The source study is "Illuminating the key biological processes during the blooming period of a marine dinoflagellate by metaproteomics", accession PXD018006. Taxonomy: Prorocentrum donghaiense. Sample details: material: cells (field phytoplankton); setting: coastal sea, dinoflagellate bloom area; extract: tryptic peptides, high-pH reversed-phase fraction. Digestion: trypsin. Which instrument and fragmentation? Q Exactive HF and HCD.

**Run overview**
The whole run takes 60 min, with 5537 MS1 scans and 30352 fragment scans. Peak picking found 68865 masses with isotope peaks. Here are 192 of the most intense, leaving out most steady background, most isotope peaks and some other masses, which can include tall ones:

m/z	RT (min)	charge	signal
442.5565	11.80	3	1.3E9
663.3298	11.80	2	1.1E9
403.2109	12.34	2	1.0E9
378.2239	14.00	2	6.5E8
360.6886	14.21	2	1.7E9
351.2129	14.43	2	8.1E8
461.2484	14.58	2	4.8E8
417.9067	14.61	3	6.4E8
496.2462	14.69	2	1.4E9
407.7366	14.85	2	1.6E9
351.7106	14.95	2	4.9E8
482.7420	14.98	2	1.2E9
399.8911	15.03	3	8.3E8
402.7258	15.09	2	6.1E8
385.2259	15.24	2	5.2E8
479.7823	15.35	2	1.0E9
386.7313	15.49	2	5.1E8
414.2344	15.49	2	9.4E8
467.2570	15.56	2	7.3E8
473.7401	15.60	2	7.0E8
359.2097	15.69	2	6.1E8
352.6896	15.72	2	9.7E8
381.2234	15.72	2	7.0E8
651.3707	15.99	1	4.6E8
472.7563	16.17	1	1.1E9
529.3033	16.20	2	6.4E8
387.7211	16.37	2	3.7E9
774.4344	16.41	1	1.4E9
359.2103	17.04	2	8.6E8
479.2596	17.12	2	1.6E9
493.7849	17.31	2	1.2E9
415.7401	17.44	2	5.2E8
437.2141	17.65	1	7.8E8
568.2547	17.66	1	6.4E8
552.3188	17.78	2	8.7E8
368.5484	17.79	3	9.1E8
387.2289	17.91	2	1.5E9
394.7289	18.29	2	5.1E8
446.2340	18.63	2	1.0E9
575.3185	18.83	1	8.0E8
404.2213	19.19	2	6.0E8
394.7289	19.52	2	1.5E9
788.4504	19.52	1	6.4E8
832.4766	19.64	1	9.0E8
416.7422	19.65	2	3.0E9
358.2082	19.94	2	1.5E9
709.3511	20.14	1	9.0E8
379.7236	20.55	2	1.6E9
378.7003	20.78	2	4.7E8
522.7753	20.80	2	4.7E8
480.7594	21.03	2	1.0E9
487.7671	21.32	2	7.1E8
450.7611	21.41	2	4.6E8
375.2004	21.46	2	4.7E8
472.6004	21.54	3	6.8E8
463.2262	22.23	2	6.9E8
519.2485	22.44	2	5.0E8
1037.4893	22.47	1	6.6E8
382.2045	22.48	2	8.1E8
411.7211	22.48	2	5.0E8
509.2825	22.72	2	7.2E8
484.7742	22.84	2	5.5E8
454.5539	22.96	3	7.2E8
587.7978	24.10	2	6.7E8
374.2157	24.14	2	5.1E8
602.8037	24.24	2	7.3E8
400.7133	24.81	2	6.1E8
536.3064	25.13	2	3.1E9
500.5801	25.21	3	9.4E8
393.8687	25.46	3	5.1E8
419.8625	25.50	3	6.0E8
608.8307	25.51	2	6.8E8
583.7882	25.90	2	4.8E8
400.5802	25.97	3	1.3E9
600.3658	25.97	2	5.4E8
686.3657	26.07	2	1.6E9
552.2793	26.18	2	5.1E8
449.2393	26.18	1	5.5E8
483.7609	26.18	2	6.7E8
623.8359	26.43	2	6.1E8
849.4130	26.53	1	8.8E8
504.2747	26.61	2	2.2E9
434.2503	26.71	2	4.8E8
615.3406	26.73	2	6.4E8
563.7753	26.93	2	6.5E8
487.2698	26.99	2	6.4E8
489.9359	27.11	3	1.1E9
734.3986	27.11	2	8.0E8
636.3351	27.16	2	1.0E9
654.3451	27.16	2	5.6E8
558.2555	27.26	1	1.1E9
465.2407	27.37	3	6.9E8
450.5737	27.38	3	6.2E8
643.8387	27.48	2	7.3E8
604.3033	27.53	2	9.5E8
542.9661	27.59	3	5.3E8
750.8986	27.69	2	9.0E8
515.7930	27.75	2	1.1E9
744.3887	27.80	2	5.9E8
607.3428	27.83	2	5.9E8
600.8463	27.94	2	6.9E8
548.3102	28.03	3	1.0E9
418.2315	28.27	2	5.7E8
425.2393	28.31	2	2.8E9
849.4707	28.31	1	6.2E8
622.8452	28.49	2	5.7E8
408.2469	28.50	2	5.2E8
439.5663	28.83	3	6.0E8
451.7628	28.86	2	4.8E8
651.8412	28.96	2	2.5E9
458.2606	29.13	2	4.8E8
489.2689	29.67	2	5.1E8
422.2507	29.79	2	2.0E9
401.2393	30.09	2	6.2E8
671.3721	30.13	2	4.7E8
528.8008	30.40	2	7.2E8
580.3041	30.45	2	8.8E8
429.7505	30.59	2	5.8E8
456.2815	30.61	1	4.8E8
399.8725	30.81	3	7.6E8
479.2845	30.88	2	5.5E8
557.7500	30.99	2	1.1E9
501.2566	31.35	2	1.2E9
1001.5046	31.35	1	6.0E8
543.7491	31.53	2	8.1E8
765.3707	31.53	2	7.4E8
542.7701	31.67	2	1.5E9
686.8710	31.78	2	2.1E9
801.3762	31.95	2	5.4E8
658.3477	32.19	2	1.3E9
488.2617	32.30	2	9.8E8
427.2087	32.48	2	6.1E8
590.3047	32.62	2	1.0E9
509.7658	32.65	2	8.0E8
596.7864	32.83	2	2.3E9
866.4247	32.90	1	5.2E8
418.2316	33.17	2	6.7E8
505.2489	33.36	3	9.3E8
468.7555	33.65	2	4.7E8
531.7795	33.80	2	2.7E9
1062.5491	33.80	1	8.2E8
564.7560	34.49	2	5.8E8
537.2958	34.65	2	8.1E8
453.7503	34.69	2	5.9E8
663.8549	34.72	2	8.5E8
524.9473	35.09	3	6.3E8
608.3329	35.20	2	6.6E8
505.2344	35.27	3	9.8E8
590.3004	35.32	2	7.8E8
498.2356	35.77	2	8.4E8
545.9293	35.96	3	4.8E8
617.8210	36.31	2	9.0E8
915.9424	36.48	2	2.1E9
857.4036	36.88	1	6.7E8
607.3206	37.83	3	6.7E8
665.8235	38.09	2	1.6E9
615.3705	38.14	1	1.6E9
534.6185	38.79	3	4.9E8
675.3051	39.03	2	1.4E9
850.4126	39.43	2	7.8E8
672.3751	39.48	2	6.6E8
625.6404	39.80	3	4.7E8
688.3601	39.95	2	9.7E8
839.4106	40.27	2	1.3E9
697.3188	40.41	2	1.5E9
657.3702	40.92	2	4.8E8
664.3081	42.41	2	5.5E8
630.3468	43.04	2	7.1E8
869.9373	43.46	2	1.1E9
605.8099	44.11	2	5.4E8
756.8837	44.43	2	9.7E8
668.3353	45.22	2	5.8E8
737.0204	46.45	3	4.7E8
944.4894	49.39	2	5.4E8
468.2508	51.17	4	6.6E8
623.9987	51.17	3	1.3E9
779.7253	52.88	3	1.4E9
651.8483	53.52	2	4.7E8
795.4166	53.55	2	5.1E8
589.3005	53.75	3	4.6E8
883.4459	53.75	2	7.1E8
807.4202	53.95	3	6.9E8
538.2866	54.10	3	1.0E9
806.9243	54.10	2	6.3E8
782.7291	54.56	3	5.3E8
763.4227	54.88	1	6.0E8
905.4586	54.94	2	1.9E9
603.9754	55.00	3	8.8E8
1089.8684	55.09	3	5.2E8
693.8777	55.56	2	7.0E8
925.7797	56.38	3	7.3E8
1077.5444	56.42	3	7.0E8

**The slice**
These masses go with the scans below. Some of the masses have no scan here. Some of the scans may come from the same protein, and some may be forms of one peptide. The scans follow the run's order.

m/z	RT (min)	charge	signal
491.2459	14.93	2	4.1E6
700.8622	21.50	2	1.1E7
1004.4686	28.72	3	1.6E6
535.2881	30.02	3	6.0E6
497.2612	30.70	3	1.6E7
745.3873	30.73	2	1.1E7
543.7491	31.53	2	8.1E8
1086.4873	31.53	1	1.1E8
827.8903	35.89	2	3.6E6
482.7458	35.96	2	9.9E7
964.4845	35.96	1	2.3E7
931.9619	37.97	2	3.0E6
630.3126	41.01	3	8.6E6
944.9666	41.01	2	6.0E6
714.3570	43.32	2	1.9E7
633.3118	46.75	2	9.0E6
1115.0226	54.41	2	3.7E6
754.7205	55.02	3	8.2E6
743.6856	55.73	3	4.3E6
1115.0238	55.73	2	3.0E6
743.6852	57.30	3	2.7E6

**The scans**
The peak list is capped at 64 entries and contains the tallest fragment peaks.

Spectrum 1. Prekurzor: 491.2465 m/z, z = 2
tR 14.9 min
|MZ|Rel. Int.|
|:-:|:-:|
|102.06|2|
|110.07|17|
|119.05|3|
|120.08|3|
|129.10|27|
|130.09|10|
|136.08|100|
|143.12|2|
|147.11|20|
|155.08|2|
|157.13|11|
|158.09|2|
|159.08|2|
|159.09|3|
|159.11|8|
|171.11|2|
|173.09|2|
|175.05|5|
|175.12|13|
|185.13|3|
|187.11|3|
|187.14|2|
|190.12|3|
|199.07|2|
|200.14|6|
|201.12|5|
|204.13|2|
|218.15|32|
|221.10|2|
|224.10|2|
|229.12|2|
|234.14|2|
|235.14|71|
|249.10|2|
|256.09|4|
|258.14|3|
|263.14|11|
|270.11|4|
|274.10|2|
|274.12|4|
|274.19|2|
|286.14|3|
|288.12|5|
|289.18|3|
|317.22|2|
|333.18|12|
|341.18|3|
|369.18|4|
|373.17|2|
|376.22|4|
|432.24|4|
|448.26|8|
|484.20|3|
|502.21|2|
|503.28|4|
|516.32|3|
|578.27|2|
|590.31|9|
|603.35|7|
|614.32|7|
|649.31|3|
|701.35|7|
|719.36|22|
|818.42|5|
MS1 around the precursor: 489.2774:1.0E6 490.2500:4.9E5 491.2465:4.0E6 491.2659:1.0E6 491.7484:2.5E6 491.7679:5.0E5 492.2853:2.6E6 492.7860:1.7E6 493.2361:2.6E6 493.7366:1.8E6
Peak assignments: 147.11 y1, 218.15 y2, 333.18 y3, 432.24 y4, 503.28 y5, 590.31 y6, 719.36 y7, 818.42 y8, 263.14 b2, 649.31 b6, 129.10 y1-H2O, 130.09 y1-NH3, 200.14 y2-H2O, 201.12 y2-NH3, 701.35 y7-H2O, 235.14 a2, 143.12 AV-CO internal, 159.08 SA internal, 171.11 AV internal, 229.12 VE internal, 258.14 SAV internal, 270.11 ESA-H2O internal, 286.14 AVD internal, 288.12 ESA internal, 373.17 SAVD internal, 102.06 Imm-E, 136.08 Imm-Y
Peptide: YVESAVDAK
Match probability: 99%

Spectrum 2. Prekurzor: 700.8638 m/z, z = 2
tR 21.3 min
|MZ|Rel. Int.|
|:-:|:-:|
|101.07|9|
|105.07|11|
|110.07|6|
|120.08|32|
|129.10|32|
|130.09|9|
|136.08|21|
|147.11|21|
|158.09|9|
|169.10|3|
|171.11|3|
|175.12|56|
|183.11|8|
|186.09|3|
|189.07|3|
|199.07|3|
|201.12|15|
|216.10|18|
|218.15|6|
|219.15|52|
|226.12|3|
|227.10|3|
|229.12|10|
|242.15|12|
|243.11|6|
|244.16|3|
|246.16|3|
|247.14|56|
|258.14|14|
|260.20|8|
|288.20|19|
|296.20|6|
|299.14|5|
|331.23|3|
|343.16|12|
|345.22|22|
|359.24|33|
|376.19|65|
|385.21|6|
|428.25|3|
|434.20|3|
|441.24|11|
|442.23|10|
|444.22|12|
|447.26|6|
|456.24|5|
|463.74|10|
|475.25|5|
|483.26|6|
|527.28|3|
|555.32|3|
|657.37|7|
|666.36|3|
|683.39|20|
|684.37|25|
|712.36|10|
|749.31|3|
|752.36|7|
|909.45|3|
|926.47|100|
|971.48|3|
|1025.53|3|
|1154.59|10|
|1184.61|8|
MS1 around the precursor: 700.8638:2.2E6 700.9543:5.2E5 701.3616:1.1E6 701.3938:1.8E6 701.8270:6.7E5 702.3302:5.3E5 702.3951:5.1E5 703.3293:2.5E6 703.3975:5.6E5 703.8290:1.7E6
Peak assignments: 175.12 y1, 444.22 y4, 926.47 y9, 463.74 y9++, 1025.53 y10, 1154.59 y11, 247.14 b2, 376.19 b3, 475.25 b4, 158.09 y1-NH3, 219.15 a2, 447.26 a4, 201.12 VE-CO internal, 227.10 PE internal, 229.12 VE internal, 483.26 PEGAK internal, 120.08 Imm-F
Peptide: FVEVPEGAKPGDR
Match probability: 60%
Lower-ranked matches: other (confidence 40%)

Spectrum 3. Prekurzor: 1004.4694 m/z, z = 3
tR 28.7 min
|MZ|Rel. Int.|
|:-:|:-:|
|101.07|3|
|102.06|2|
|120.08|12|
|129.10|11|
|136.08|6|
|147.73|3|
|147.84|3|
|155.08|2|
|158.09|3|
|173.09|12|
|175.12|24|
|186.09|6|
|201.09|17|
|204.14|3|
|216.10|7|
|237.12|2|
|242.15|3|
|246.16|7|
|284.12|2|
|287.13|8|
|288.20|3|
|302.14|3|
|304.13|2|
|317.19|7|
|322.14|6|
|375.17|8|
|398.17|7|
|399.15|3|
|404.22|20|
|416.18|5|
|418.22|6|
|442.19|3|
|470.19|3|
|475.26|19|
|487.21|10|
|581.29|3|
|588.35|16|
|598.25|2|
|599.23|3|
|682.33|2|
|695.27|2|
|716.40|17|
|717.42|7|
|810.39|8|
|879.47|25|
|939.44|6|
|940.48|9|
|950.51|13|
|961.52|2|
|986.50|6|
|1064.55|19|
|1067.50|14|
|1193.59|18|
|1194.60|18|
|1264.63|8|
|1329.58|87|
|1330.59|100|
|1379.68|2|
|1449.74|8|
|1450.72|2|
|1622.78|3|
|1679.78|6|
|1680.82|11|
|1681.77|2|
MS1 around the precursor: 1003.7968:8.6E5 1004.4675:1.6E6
Peak assignments: none
Peptide: unidentified

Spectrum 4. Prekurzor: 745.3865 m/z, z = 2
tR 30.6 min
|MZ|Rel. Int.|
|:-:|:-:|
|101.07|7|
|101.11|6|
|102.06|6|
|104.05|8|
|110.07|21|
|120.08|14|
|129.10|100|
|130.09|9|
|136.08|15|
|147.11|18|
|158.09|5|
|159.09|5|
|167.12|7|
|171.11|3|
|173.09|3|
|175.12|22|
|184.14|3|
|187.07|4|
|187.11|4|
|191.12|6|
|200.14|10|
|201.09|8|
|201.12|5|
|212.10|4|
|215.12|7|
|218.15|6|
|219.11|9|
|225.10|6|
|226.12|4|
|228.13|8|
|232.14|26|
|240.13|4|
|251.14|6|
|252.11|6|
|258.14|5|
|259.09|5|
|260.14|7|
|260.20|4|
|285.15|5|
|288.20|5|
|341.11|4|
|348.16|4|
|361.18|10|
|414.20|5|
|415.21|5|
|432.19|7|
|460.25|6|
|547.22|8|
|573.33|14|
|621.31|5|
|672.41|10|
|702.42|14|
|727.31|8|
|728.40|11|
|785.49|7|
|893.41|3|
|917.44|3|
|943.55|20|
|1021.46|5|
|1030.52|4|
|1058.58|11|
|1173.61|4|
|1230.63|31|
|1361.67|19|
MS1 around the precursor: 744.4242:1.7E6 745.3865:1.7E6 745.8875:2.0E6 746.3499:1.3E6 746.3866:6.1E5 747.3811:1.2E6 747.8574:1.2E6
Peak assignments: 175.12 y1, 232.14 y2, 361.18 y3, 460.25 y4, 573.33 y5, 785.49 y7, 943.55 y9, 1058.58 y10, 1173.61 y11, 1230.63 y12, 1361.67 y13, 260.14 b2, 432.19 b4, 547.22 b5, 917.44 b9, 1030.52 b10, 158.09 y1-NH3, 621.31 b12-NH3++, 101.11 a1, 102.06 Imm-E, 104.05 Imm-M
Peptide: KMGDDGTLVLVEGR
Match probability: 99%

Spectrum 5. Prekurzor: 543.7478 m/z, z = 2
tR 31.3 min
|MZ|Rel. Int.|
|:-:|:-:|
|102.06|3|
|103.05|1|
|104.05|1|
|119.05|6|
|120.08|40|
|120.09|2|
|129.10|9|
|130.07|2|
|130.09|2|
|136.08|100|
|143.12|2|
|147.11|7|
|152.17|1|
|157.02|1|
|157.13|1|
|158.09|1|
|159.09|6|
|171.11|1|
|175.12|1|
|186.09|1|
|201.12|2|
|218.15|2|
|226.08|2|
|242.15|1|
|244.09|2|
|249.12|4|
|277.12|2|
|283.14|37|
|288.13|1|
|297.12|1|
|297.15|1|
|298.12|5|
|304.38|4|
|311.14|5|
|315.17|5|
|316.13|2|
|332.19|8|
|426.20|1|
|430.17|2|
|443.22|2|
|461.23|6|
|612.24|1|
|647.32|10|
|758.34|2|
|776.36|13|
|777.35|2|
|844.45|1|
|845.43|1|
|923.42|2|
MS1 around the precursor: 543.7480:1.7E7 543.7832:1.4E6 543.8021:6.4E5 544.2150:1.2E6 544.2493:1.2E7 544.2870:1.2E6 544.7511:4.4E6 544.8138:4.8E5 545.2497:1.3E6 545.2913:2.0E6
Peak assignments: 147.11 y1, 218.15 y2, 332.19 y3, 461.23 y4, 647.32 y5, 776.36 y6, 923.42 y7, 311.14 b2, 129.10 y1-H2O, 130.09 y1-NH3, 201.12 y2-NH3, 315.17 y3-NH3, 443.22 y4-H2O, 758.34 y6-H2O, 283.14 a2, 226.08 EN-H2O internal, 244.09 EN internal, 249.12 FE-CO internal, 277.12 FE internal, 298.12 EW-H2O internal, 316.13 EW internal, 430.17 WEN internal, 102.06 Imm-E, 120.08 Imm-F, 136.08 Imm-Y, 159.09 Imm-W
Peptide: YFEWENAK
Match probability: 99%

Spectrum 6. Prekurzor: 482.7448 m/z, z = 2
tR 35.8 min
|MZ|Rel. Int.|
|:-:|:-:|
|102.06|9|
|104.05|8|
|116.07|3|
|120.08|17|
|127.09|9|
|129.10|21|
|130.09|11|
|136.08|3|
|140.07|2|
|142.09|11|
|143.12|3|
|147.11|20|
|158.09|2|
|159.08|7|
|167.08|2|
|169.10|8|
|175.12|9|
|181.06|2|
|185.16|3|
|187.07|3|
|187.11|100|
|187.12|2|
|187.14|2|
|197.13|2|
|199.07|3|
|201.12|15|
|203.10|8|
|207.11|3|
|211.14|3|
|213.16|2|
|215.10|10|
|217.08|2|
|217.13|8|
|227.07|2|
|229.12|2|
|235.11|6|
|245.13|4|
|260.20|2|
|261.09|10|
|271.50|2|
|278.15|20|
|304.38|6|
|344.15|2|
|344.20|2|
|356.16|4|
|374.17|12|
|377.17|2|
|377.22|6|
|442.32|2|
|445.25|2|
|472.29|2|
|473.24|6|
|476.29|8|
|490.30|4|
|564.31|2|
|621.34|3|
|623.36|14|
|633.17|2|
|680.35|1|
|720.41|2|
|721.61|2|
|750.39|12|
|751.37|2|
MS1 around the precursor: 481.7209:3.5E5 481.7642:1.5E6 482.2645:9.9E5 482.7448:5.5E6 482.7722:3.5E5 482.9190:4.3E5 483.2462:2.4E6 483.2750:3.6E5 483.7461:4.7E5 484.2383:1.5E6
Peak assignments: 147.11 y1, 278.15 y2, 377.22 y3, 490.30 y4, 621.34 y5, 750.39 y6, 215.10 b2, 344.15 b3, 129.10 y1-H2O, 130.09 y1-NH3, 472.29 y4-H2O, 187.11 a2, 185.16 LV-CO internal, 201.12 VE-CO internal, 213.16 LV internal, 217.13 ML-CO internal, 229.12 VE internal, 245.13 ML internal, 261.09 EM internal, 344.20 MLV internal, 356.16 EML-H2O internal, 374.17 EML internal, 473.24 VEML internal, 102.06 Imm-E, 104.05 Imm-M
Peptide: DVEMLVMK
Match probability: 95%

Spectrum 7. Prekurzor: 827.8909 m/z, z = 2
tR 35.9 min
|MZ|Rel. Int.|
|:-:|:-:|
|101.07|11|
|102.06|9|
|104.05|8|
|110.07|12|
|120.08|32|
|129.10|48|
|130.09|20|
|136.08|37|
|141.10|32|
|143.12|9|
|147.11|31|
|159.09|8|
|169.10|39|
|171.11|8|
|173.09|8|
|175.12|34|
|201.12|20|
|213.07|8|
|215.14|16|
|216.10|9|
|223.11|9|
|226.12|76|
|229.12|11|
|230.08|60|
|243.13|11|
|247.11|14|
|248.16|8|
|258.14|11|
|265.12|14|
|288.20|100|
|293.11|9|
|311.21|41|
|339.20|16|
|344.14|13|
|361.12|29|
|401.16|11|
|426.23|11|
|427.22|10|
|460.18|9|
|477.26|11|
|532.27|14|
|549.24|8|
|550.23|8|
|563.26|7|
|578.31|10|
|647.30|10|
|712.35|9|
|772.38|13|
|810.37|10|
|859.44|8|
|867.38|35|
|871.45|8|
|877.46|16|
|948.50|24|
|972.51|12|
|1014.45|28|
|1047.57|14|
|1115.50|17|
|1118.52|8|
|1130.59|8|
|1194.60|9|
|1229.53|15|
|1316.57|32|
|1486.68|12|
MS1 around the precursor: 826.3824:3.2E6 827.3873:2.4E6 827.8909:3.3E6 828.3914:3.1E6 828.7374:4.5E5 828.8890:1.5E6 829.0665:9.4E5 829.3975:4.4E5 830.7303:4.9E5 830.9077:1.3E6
Peak assignments: 147.11 y1, 248.16 y2, 477.26 y4, 578.31 y5, 877.46 y8, 948.50 y9, 1047.57 y10, 1194.60 y11, 230.08 b2, 361.12 b3, 460.18 b4, 129.10 y1-H2O, 130.09 y1-NH3, 101.07 Imm-Q, 102.06 Imm-E, 104.05 Imm-M
Peptide: DNMVM(ox)VAGEITTQTK as its M+1 isotope
Match probability: 90%

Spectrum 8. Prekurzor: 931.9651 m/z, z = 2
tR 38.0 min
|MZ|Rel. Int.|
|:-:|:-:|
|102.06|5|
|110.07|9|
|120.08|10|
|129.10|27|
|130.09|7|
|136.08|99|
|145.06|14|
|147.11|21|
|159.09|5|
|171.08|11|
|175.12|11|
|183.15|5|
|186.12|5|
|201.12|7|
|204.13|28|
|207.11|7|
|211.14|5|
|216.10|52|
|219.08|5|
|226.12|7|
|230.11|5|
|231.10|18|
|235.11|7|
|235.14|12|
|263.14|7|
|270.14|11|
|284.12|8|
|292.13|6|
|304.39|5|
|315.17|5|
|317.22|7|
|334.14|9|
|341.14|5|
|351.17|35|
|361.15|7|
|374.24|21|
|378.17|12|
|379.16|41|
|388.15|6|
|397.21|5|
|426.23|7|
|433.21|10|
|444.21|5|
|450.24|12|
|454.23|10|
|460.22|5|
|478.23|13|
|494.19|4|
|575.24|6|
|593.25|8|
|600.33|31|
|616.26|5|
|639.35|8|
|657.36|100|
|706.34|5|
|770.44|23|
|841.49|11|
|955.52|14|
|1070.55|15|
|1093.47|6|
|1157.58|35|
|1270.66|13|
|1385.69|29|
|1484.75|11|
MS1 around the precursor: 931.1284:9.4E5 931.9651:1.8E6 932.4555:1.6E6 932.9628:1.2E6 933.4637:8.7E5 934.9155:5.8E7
Peak assignments: 147.11 y1, 204.13 y2, 317.22 y3, 374.24 y4, 600.33 y6, 657.36 y7, 770.44 y8, 955.52 y10, 1070.55 y11, 1157.58 y12, 1270.66 y13, 1385.69 y14, 1484.75 y15, 145.06 b2, 216.10 b3, 379.16 b4, 478.23 b5, 593.25 b6, 706.34 b7, 1093.47 b11, 129.10 y1-H2O, 130.09 y1-NH3, 186.12 y2-H2O, 639.35 y7-H2O, 361.15 b4-H2O, 460.22 b5-H2O, 575.24 b6-H2O, 351.17 a4, 201.12 LS internal, 207.11 AY-CO internal, 235.11 AY internal, 235.14 YV-CO internal, 263.14 YV internal, 284.12 GPE internal, 292.13 GAY internal, 341.14 GPEG internal, 378.17 YVD internal, 388.15 SDNA internal, 397.21 IGPE internal, 454.23 PEGLG internal, 102.06 Imm-E, 136.08 Imm-Y
Peptide: SGAYVDLSDNAIGPEGLGK
Match probability: 90%

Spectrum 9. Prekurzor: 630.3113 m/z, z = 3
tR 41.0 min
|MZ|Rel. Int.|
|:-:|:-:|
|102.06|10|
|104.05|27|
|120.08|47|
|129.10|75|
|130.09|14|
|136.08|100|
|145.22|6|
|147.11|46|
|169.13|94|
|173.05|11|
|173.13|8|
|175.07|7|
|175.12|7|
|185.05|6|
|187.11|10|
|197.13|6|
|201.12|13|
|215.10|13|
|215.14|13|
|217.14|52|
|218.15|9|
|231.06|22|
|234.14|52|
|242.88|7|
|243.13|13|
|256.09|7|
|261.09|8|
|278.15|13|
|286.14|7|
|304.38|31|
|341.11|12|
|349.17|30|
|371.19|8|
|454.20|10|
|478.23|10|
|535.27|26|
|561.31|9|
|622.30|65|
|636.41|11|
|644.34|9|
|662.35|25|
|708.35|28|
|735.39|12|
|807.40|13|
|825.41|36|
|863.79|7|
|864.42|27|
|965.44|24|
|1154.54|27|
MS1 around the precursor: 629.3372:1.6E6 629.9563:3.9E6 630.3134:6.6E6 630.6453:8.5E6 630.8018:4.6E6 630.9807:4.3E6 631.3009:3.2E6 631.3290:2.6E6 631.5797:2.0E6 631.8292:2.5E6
Peak assignments: 147.11 y1, 234.14 y2, 349.17 y3, 535.27 y5, 622.30 y6, 735.39 y7, 965.44 y9, 561.31 b5, 662.35 b6, 825.41 b7, 1154.54 b10, 129.10 y1-H2O, 130.09 y1-NH3, 644.34 b6-H2O, 807.40 b7-H2O, 173.13 LS-CO internal, 175.07 SS internal, 187.11 SV internal, 201.12 LS internal, 215.10 VD internal, 231.06 DD internal, 120.08 Imm-F, 136.08 Imm-Y
Peptide: KIGFDTYVDDLSSVDSK
Match probability: 99%

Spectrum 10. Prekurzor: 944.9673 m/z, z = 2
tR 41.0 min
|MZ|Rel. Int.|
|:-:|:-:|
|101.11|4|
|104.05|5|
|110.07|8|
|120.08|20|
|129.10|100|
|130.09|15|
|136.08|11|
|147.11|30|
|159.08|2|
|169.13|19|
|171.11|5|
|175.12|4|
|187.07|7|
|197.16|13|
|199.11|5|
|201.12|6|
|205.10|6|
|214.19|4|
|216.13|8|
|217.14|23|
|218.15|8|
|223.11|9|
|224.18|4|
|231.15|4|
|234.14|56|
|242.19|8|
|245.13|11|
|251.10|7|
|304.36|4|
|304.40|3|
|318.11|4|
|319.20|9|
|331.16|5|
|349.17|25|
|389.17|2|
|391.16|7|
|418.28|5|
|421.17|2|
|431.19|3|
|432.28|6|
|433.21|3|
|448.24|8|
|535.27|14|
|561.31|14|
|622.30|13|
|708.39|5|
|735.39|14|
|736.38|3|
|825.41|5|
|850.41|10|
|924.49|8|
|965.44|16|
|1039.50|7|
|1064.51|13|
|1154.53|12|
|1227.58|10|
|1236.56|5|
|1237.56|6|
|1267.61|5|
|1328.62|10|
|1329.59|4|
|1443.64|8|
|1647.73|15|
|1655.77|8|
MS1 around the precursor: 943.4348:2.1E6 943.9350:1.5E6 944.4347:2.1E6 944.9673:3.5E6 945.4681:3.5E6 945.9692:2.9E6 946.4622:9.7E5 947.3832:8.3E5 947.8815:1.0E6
The same neutral mass as scan 9, in a different charge state and at about the same time. Shared peaks include that scan's b10, y1, y2, y3, y5, y6, y7 and y9.
Peak assignments: 147.11 y1, 234.14 y2, 349.17 y3, 448.24 y4, 535.27 y5, 622.30 y6, 735.39 y7, 850.41 y8, 965.44 y9, 1064.51 y10, 1227.58 y11, 1328.62 y12, 1443.64 y13, 1647.73 y15, 242.19 b2, 561.31 b5, 825.41 b7, 924.49 b8, 1039.50 b9, 1154.53 b10, 1267.61 b11, 1655.77 b15, 129.10 y1-H2O, 130.09 y1-NH3, 216.13 y2-H2O, 331.16 y3-H2O, 224.18 b2-H2O, 101.11 a1, 214.19 a2, 171.11 IG internal, 201.12 LS internal, 205.10 GF internal, 421.17 GFDT internal, 433.21 IGFD internal, 120.08 Imm-F, 136.08 Imm-Y
Peptide: KIGFDTYVDDLSSVDSK
Match probability: 90%

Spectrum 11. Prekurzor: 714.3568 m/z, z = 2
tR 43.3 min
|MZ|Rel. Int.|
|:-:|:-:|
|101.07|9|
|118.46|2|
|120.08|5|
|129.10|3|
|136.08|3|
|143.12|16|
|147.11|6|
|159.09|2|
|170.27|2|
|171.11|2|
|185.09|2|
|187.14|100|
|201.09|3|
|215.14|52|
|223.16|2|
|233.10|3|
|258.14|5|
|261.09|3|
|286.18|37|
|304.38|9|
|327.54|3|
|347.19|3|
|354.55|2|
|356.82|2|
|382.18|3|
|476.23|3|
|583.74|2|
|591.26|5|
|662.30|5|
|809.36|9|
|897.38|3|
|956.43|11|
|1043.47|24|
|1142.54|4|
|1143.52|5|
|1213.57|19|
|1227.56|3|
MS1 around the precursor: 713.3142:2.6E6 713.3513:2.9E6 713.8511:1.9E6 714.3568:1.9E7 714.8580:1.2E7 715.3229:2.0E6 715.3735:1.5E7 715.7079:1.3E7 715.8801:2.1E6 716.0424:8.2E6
Peak assignments: 147.11 y1, 347.19 y3, 476.23 y4, 591.26 y5, 662.30 y6, 809.36 y7, 956.43 y8, 1043.47 y9, 1142.54 y10, 1213.57 y11, 215.14 b2, 286.18 b3, 129.10 y1-H2O, 258.14 y2-H2O, 187.14 a2, 143.12 AV-CO internal, 171.11 AV internal, 201.09 EA internal, 382.18 SFF internal, 120.08 Imm-F
Peptide: TIAVSFFADEAEK
Match probability: 99%

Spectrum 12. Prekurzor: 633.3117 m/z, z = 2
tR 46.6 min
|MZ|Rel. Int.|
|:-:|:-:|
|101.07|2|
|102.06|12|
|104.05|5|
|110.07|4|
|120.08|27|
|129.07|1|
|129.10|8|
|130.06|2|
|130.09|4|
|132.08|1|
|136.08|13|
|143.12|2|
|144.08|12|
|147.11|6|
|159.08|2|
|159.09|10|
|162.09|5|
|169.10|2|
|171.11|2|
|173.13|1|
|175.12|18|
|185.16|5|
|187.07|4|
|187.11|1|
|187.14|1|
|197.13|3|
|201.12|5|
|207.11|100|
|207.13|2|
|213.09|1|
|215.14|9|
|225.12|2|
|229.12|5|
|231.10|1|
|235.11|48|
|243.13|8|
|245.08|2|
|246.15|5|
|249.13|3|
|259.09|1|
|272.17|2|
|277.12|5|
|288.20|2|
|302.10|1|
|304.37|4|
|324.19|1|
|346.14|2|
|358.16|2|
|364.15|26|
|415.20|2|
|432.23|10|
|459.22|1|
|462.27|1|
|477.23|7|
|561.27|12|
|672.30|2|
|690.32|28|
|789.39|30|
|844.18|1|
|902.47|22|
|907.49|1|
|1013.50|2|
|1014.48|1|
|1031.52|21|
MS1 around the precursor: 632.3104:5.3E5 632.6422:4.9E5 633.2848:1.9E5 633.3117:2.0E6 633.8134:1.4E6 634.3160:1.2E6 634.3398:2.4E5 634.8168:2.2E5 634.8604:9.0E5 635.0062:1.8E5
Peak assignments: 175.12 y1, 246.15 y2, 432.23 y3, 561.27 y4, 690.32 y5, 789.39 y6, 902.47 y7, 1031.52 y8, 235.11 b2, 364.15 b3, 477.23 b4, 1013.50 y8-H2O, 1014.48 y8-NH3, 346.14 b3-H2O, 207.11 a2, 201.12 VE-CO internal, 215.14 EL-CO internal, 225.12 EL-H2O internal, 229.12 VE internal, 231.10 EE-CO internal, 243.13 EL internal, 259.09 EE internal, 277.12 FE internal, 358.16 VEE internal, 102.06 Imm-E, 120.08 Imm-F, 159.09 Imm-W
Peptide: SFELVEEWAR
Match probability: 99%

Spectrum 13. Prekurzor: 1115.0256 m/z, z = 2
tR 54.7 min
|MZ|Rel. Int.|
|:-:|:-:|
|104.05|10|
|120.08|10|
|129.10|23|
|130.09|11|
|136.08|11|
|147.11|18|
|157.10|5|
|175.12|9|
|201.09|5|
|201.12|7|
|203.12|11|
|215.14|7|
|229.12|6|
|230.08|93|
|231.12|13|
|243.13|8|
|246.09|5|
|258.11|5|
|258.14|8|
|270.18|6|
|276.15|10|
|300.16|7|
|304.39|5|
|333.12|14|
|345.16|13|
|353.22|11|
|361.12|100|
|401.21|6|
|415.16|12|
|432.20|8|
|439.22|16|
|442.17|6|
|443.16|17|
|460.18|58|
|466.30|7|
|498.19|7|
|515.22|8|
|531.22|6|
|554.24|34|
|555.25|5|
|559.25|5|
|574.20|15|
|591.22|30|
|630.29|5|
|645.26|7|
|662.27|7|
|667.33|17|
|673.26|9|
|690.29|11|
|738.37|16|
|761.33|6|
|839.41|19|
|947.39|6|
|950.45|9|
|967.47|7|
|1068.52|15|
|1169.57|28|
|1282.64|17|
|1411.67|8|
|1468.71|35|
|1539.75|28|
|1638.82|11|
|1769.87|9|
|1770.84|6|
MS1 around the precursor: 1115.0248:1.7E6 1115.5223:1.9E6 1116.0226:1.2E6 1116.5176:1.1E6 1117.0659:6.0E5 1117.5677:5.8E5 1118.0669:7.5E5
Peak assignments: 147.11 y1, 276.15 y2, 439.22 y3, 554.24 y4, 667.33 y5, 738.37 y6, 839.41 y7, 967.47 y8, 1068.52 y9, 1169.57 y10, 1282.64 y11, 1468.71 y13, 1539.75 y14, 1638.82 y15, 1769.87 y16, 230.08 b2, 361.12 b3, 460.18 b4, 591.22 b5, 690.29 b6, 761.33 b7, 947.39 b9, 129.10 y1-H2O, 130.09 y1-NH3, 258.14 y2-H2O, 950.45 y8-NH3, 442.17 b4-H2O, 443.16 b4-NH3, 574.20 b5-NH3, 673.26 b6-NH3, 333.12 a3, 201.12 ID-CO internal, 203.12 MV-CO internal, 215.14 IT internal, 229.12 ID internal, 231.12 MV internal, 243.13 EI internal, 246.09 NM internal, 258.11 AGE internal, 300.16 GEI internal, 345.16 NMV internal, 401.21 GEIT internal, 104.05 Imm-M, 136.08 Imm-Y
Peptide: DNMVMVAGEITTQTAIDYEK
Match probability: 99%

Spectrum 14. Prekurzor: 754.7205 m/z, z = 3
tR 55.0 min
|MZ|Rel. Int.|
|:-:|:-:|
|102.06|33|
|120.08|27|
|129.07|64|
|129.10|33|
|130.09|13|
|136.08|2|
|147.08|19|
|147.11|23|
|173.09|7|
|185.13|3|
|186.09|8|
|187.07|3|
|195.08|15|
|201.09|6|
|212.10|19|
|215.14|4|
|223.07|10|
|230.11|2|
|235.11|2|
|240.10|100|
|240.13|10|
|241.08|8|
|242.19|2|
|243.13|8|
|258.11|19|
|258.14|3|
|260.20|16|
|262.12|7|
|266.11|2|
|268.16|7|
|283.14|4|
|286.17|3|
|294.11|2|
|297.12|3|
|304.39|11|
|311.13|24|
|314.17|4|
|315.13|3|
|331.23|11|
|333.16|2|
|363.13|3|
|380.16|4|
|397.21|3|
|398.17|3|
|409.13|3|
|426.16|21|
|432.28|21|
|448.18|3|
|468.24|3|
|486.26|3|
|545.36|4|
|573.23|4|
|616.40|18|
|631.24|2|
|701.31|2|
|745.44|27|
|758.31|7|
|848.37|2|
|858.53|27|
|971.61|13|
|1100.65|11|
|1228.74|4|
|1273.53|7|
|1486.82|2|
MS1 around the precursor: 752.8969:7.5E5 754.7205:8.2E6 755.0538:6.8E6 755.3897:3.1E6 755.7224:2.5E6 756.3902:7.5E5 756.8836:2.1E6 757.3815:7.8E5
Peak assignments: 147.11 y1, 260.20 y2, 331.23 y3, 432.28 y4, 545.36 y5, 616.40 y6, 745.44 y7, 858.53 y8, 971.61 y9, 1100.65 y10, 1228.74 y11, 258.11 b2, 129.10 y1-H2O, 130.09 y1-NH3, 242.19 y2-H2O, 240.10 b2-H2O, 241.08 b2-NH3, 311.13 b3-H2O, 426.16 b4-H2O, 573.23 b5-H2O, 758.31 b7-H2O, 1273.53 b11-H2O, 102.06 a1, 230.11 a2, 173.09 TA internal, 185.13 AI internal, 186.09 NA internal, 187.07 AD internal, 201.09 AE internal, 215.14 IT internal, 240.13 EK-H2O internal, 243.13 EL internal, 258.14 EK internal, 262.12 FN internal, 268.16 AIT-H2O internal, 286.17 AIT internal, 314.17 LEA internal, 315.13 QAD internal, 333.16 FNA internal, 448.18 ADFN internal, 120.08 Imm-F
Peptide: EQADFNAEEKELLEAITALK
Match probability: 99%

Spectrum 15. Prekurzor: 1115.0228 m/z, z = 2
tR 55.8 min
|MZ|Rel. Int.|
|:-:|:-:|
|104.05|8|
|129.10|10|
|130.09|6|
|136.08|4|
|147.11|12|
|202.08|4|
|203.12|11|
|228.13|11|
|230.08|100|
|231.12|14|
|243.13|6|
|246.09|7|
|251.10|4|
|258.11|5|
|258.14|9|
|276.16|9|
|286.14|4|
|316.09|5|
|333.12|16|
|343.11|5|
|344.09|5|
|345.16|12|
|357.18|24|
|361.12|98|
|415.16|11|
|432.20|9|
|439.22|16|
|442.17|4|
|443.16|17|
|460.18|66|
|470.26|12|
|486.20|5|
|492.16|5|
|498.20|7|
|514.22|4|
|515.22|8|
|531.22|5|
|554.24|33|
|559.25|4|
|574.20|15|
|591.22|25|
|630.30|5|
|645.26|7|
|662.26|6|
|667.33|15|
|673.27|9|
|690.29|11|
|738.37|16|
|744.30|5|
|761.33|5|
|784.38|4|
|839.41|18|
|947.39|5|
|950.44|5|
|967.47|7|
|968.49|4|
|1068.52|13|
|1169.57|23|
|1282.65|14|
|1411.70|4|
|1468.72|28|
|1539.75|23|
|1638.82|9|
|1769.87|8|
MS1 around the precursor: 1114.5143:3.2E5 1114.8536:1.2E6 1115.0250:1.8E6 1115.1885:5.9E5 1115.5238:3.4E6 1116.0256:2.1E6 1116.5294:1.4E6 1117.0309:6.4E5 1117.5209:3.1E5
The same precursor as scan 13. The peaks in common include scan 13's y8, y9, y10, y11, y13, y14, y15 and y16.
Peak assignments: 147.11 y1, 276.16 y2, 439.22 y3, 554.24 y4, 667.33 y5, 738.37 y6, 839.41 y7, 967.47 y8, 1068.52 y9, 1169.57 y10, 1282.65 y11, 1411.70 y12, 1468.72 y13, 1539.75 y14, 1638.82 y15, 1769.87 y16, 230.08 b2, 361.12 b3, 460.18 b4, 591.22 b5, 690.29 b6, 761.33 b7, 947.39 b9, 129.10 y1-H2O, 130.09 y1-NH3, 258.14 y2-H2O, 950.44 y8-NH3, 343.11 b3-H2O, 344.09 b3-NH3, 443.16 b4-NH3, 574.20 b5-NH3, 673.27 b6-NH3, 744.30 b7-NH3, 202.08 a2, 333.12 a3, 203.12 MV-CO internal, 228.13 VAG internal, 231.12 MV internal, 243.13 EI internal, 246.09 NM internal, 258.11 AGE internal, 345.16 NMV internal, 357.18 VAGE internal, 104.05 Imm-M, 136.08 Imm-Y
Peptide: DNMVMVAGEITTQTAIDYEK
Match probability: 98%

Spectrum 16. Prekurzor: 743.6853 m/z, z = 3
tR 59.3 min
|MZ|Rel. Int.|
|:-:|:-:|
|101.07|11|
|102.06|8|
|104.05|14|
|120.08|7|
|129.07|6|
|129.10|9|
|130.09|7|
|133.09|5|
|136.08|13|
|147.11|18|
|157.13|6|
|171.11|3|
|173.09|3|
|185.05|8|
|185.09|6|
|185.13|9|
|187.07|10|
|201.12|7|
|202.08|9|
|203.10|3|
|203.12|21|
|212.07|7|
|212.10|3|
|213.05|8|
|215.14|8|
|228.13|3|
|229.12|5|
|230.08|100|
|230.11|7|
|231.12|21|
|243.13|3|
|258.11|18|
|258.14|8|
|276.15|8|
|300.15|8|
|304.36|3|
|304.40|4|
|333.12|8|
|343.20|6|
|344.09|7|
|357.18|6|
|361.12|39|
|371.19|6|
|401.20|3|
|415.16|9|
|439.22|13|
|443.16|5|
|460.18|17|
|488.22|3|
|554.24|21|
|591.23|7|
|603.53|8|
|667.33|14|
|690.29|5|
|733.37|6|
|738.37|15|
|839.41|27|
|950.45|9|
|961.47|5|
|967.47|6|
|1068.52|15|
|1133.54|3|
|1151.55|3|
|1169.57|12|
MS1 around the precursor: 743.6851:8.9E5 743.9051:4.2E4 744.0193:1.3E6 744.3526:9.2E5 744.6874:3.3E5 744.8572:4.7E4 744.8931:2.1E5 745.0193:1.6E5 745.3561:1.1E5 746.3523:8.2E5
The same neutral mass as scan 13, at another charge, but 5 min later. Recurring here: scan 13's y3, y4, y5, y6, y7, y8, y9 and y10.
Peak assignments: 147.11 y1, 276.15 y2, 439.22 y3, 554.24 y4, 667.33 y5, 738.37 y6, 839.41 y7, 967.47 y8, 1068.52 y9, 1169.57 y10, 230.08 b2, 361.12 b3, 460.18 b4, 591.23 b5, 690.29 b6, 129.10 y1-H2O, 130.09 y1-NH3, 258.14 y2-H2O, 950.45 y8-NH3, 1151.55 y10-H2O, 212.07 b2-H2O, 213.05 b2-NH3, 344.09 b3-NH3, 443.16 b4-NH3, 202.08 a2, 333.12 a3, 129.07 AG internal, 157.13 AI-CO internal, 171.11 VA internal, 173.09 TA internal, 185.09 TT-H2O internal, 185.13 AI internal, 187.07 GE internal, 201.12 ID-CO internal, 203.10 TT internal, 203.12 MV-CO internal, 212.10 TQ-H2O internal, 215.14 IT internal, 228.13 VAG internal, 229.12 ID internal, 230.11 TQ internal, 231.12 MV internal, 243.13 EI internal, 258.11 AGE internal, 300.15 GEI internal, 357.18 VAGE internal, 371.19 AGEI internal, 401.20 GEIT internal, 101.07 Imm-Q, 102.06 Imm-E, 104.05 Imm-M, 136.08 Imm-Y
Peptide: DNMVMVAGEITTQTAIDYEK
Match probability: 99%

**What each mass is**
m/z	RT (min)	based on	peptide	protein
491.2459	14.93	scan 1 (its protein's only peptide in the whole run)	YVESAVDAK	Derlin (A0ABN9SK54) (rests on one peptide)
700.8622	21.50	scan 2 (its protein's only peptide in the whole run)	FVEVPEGAKPGDR (uncertain)	tRNA-binding domain-containing protein (A0ABN9RB73), if the peptide is right (rests on one peptide)
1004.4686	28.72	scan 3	no label	-
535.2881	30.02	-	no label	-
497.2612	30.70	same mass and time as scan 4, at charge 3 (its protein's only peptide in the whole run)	KMGDDGTLVLVEGR	(d)CMP kinase (A0ABN9XYW6) (rests on one peptide)
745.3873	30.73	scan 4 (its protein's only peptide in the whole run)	KMGDDGTLVLVEGR	(d)CMP kinase (A0ABN9XYW6) (rests on one peptide)
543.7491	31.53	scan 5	YFEWENAK	a variant or close relative of methionine adenosyltransferase (A0ABN9QCR5)
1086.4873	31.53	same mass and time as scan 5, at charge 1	YFEWENAK	a variant or close relative of methionine adenosyltransferase (A0ABN9QCR5)
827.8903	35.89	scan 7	DNMVM(ox)VAGEITTQTK as its M+1 isotope	a variant or close relative of methionine adenosyltransferase (A0ABN9QCR5)
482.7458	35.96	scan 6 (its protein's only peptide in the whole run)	DVEMLVMK	PCI domain-containing protein (A0ABN9S512) (rests on one peptide)
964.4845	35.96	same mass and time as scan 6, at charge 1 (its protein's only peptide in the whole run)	DVEMLVMK	PCI domain-containing protein (A0ABN9S512) (rests on one peptide)
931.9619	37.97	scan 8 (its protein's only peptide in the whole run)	SGAYVDLSDNAIGPEGLGK	PDZ domain-containing protein (A0ABN9TD99) (rests on one peptide)
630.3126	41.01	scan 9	KIGFDTYVDDLSSVDSK	methionine adenosyltransferase (A0ABN9QCR5)
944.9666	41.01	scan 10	KIGFDTYVDDLSSVDSK	methionine adenosyltransferase (A0ABN9QCR5)
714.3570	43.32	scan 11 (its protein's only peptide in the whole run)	TIAVSFFADEAEK	Opine dehydrogenase domain-containing protein (A0ABN9Q5R4) (rests on one peptide)
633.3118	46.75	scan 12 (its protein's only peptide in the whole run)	SFELVEEWAR	HEPN domain-containing protein (A0ABN9VF86) (rests on one peptide)
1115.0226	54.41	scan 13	DNMVMVAGEITTQTAIDYEK	methionine adenosyltransferase (A0ABN9QCR5)
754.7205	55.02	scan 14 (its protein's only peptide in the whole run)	EQADFNAEEKELLEAITALK	beta-glucosidase (A0ABN9VUV2) (rests on one peptide)
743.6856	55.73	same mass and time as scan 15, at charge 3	DNMVMVAGEITTQTAIDYEK	methionine adenosyltransferase (A0ABN9QCR5)
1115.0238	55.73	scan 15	DNMVMVAGEITTQTAIDYEK	methionine adenosyltransferase (A0ABN9QCR5)
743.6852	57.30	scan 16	DNMVMVAGEITTQTAIDYEK	methionine adenosyltransferase (A0ABN9QCR5)

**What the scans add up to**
- Scans 5, 7, 9, 10, 13, 15 and 16: 4 peptides of methionine adenosyltransferase (PCOR1329_LOCUS9943, A0ABN9QCR5, Prorocentrum cordatum) or of its close relatives.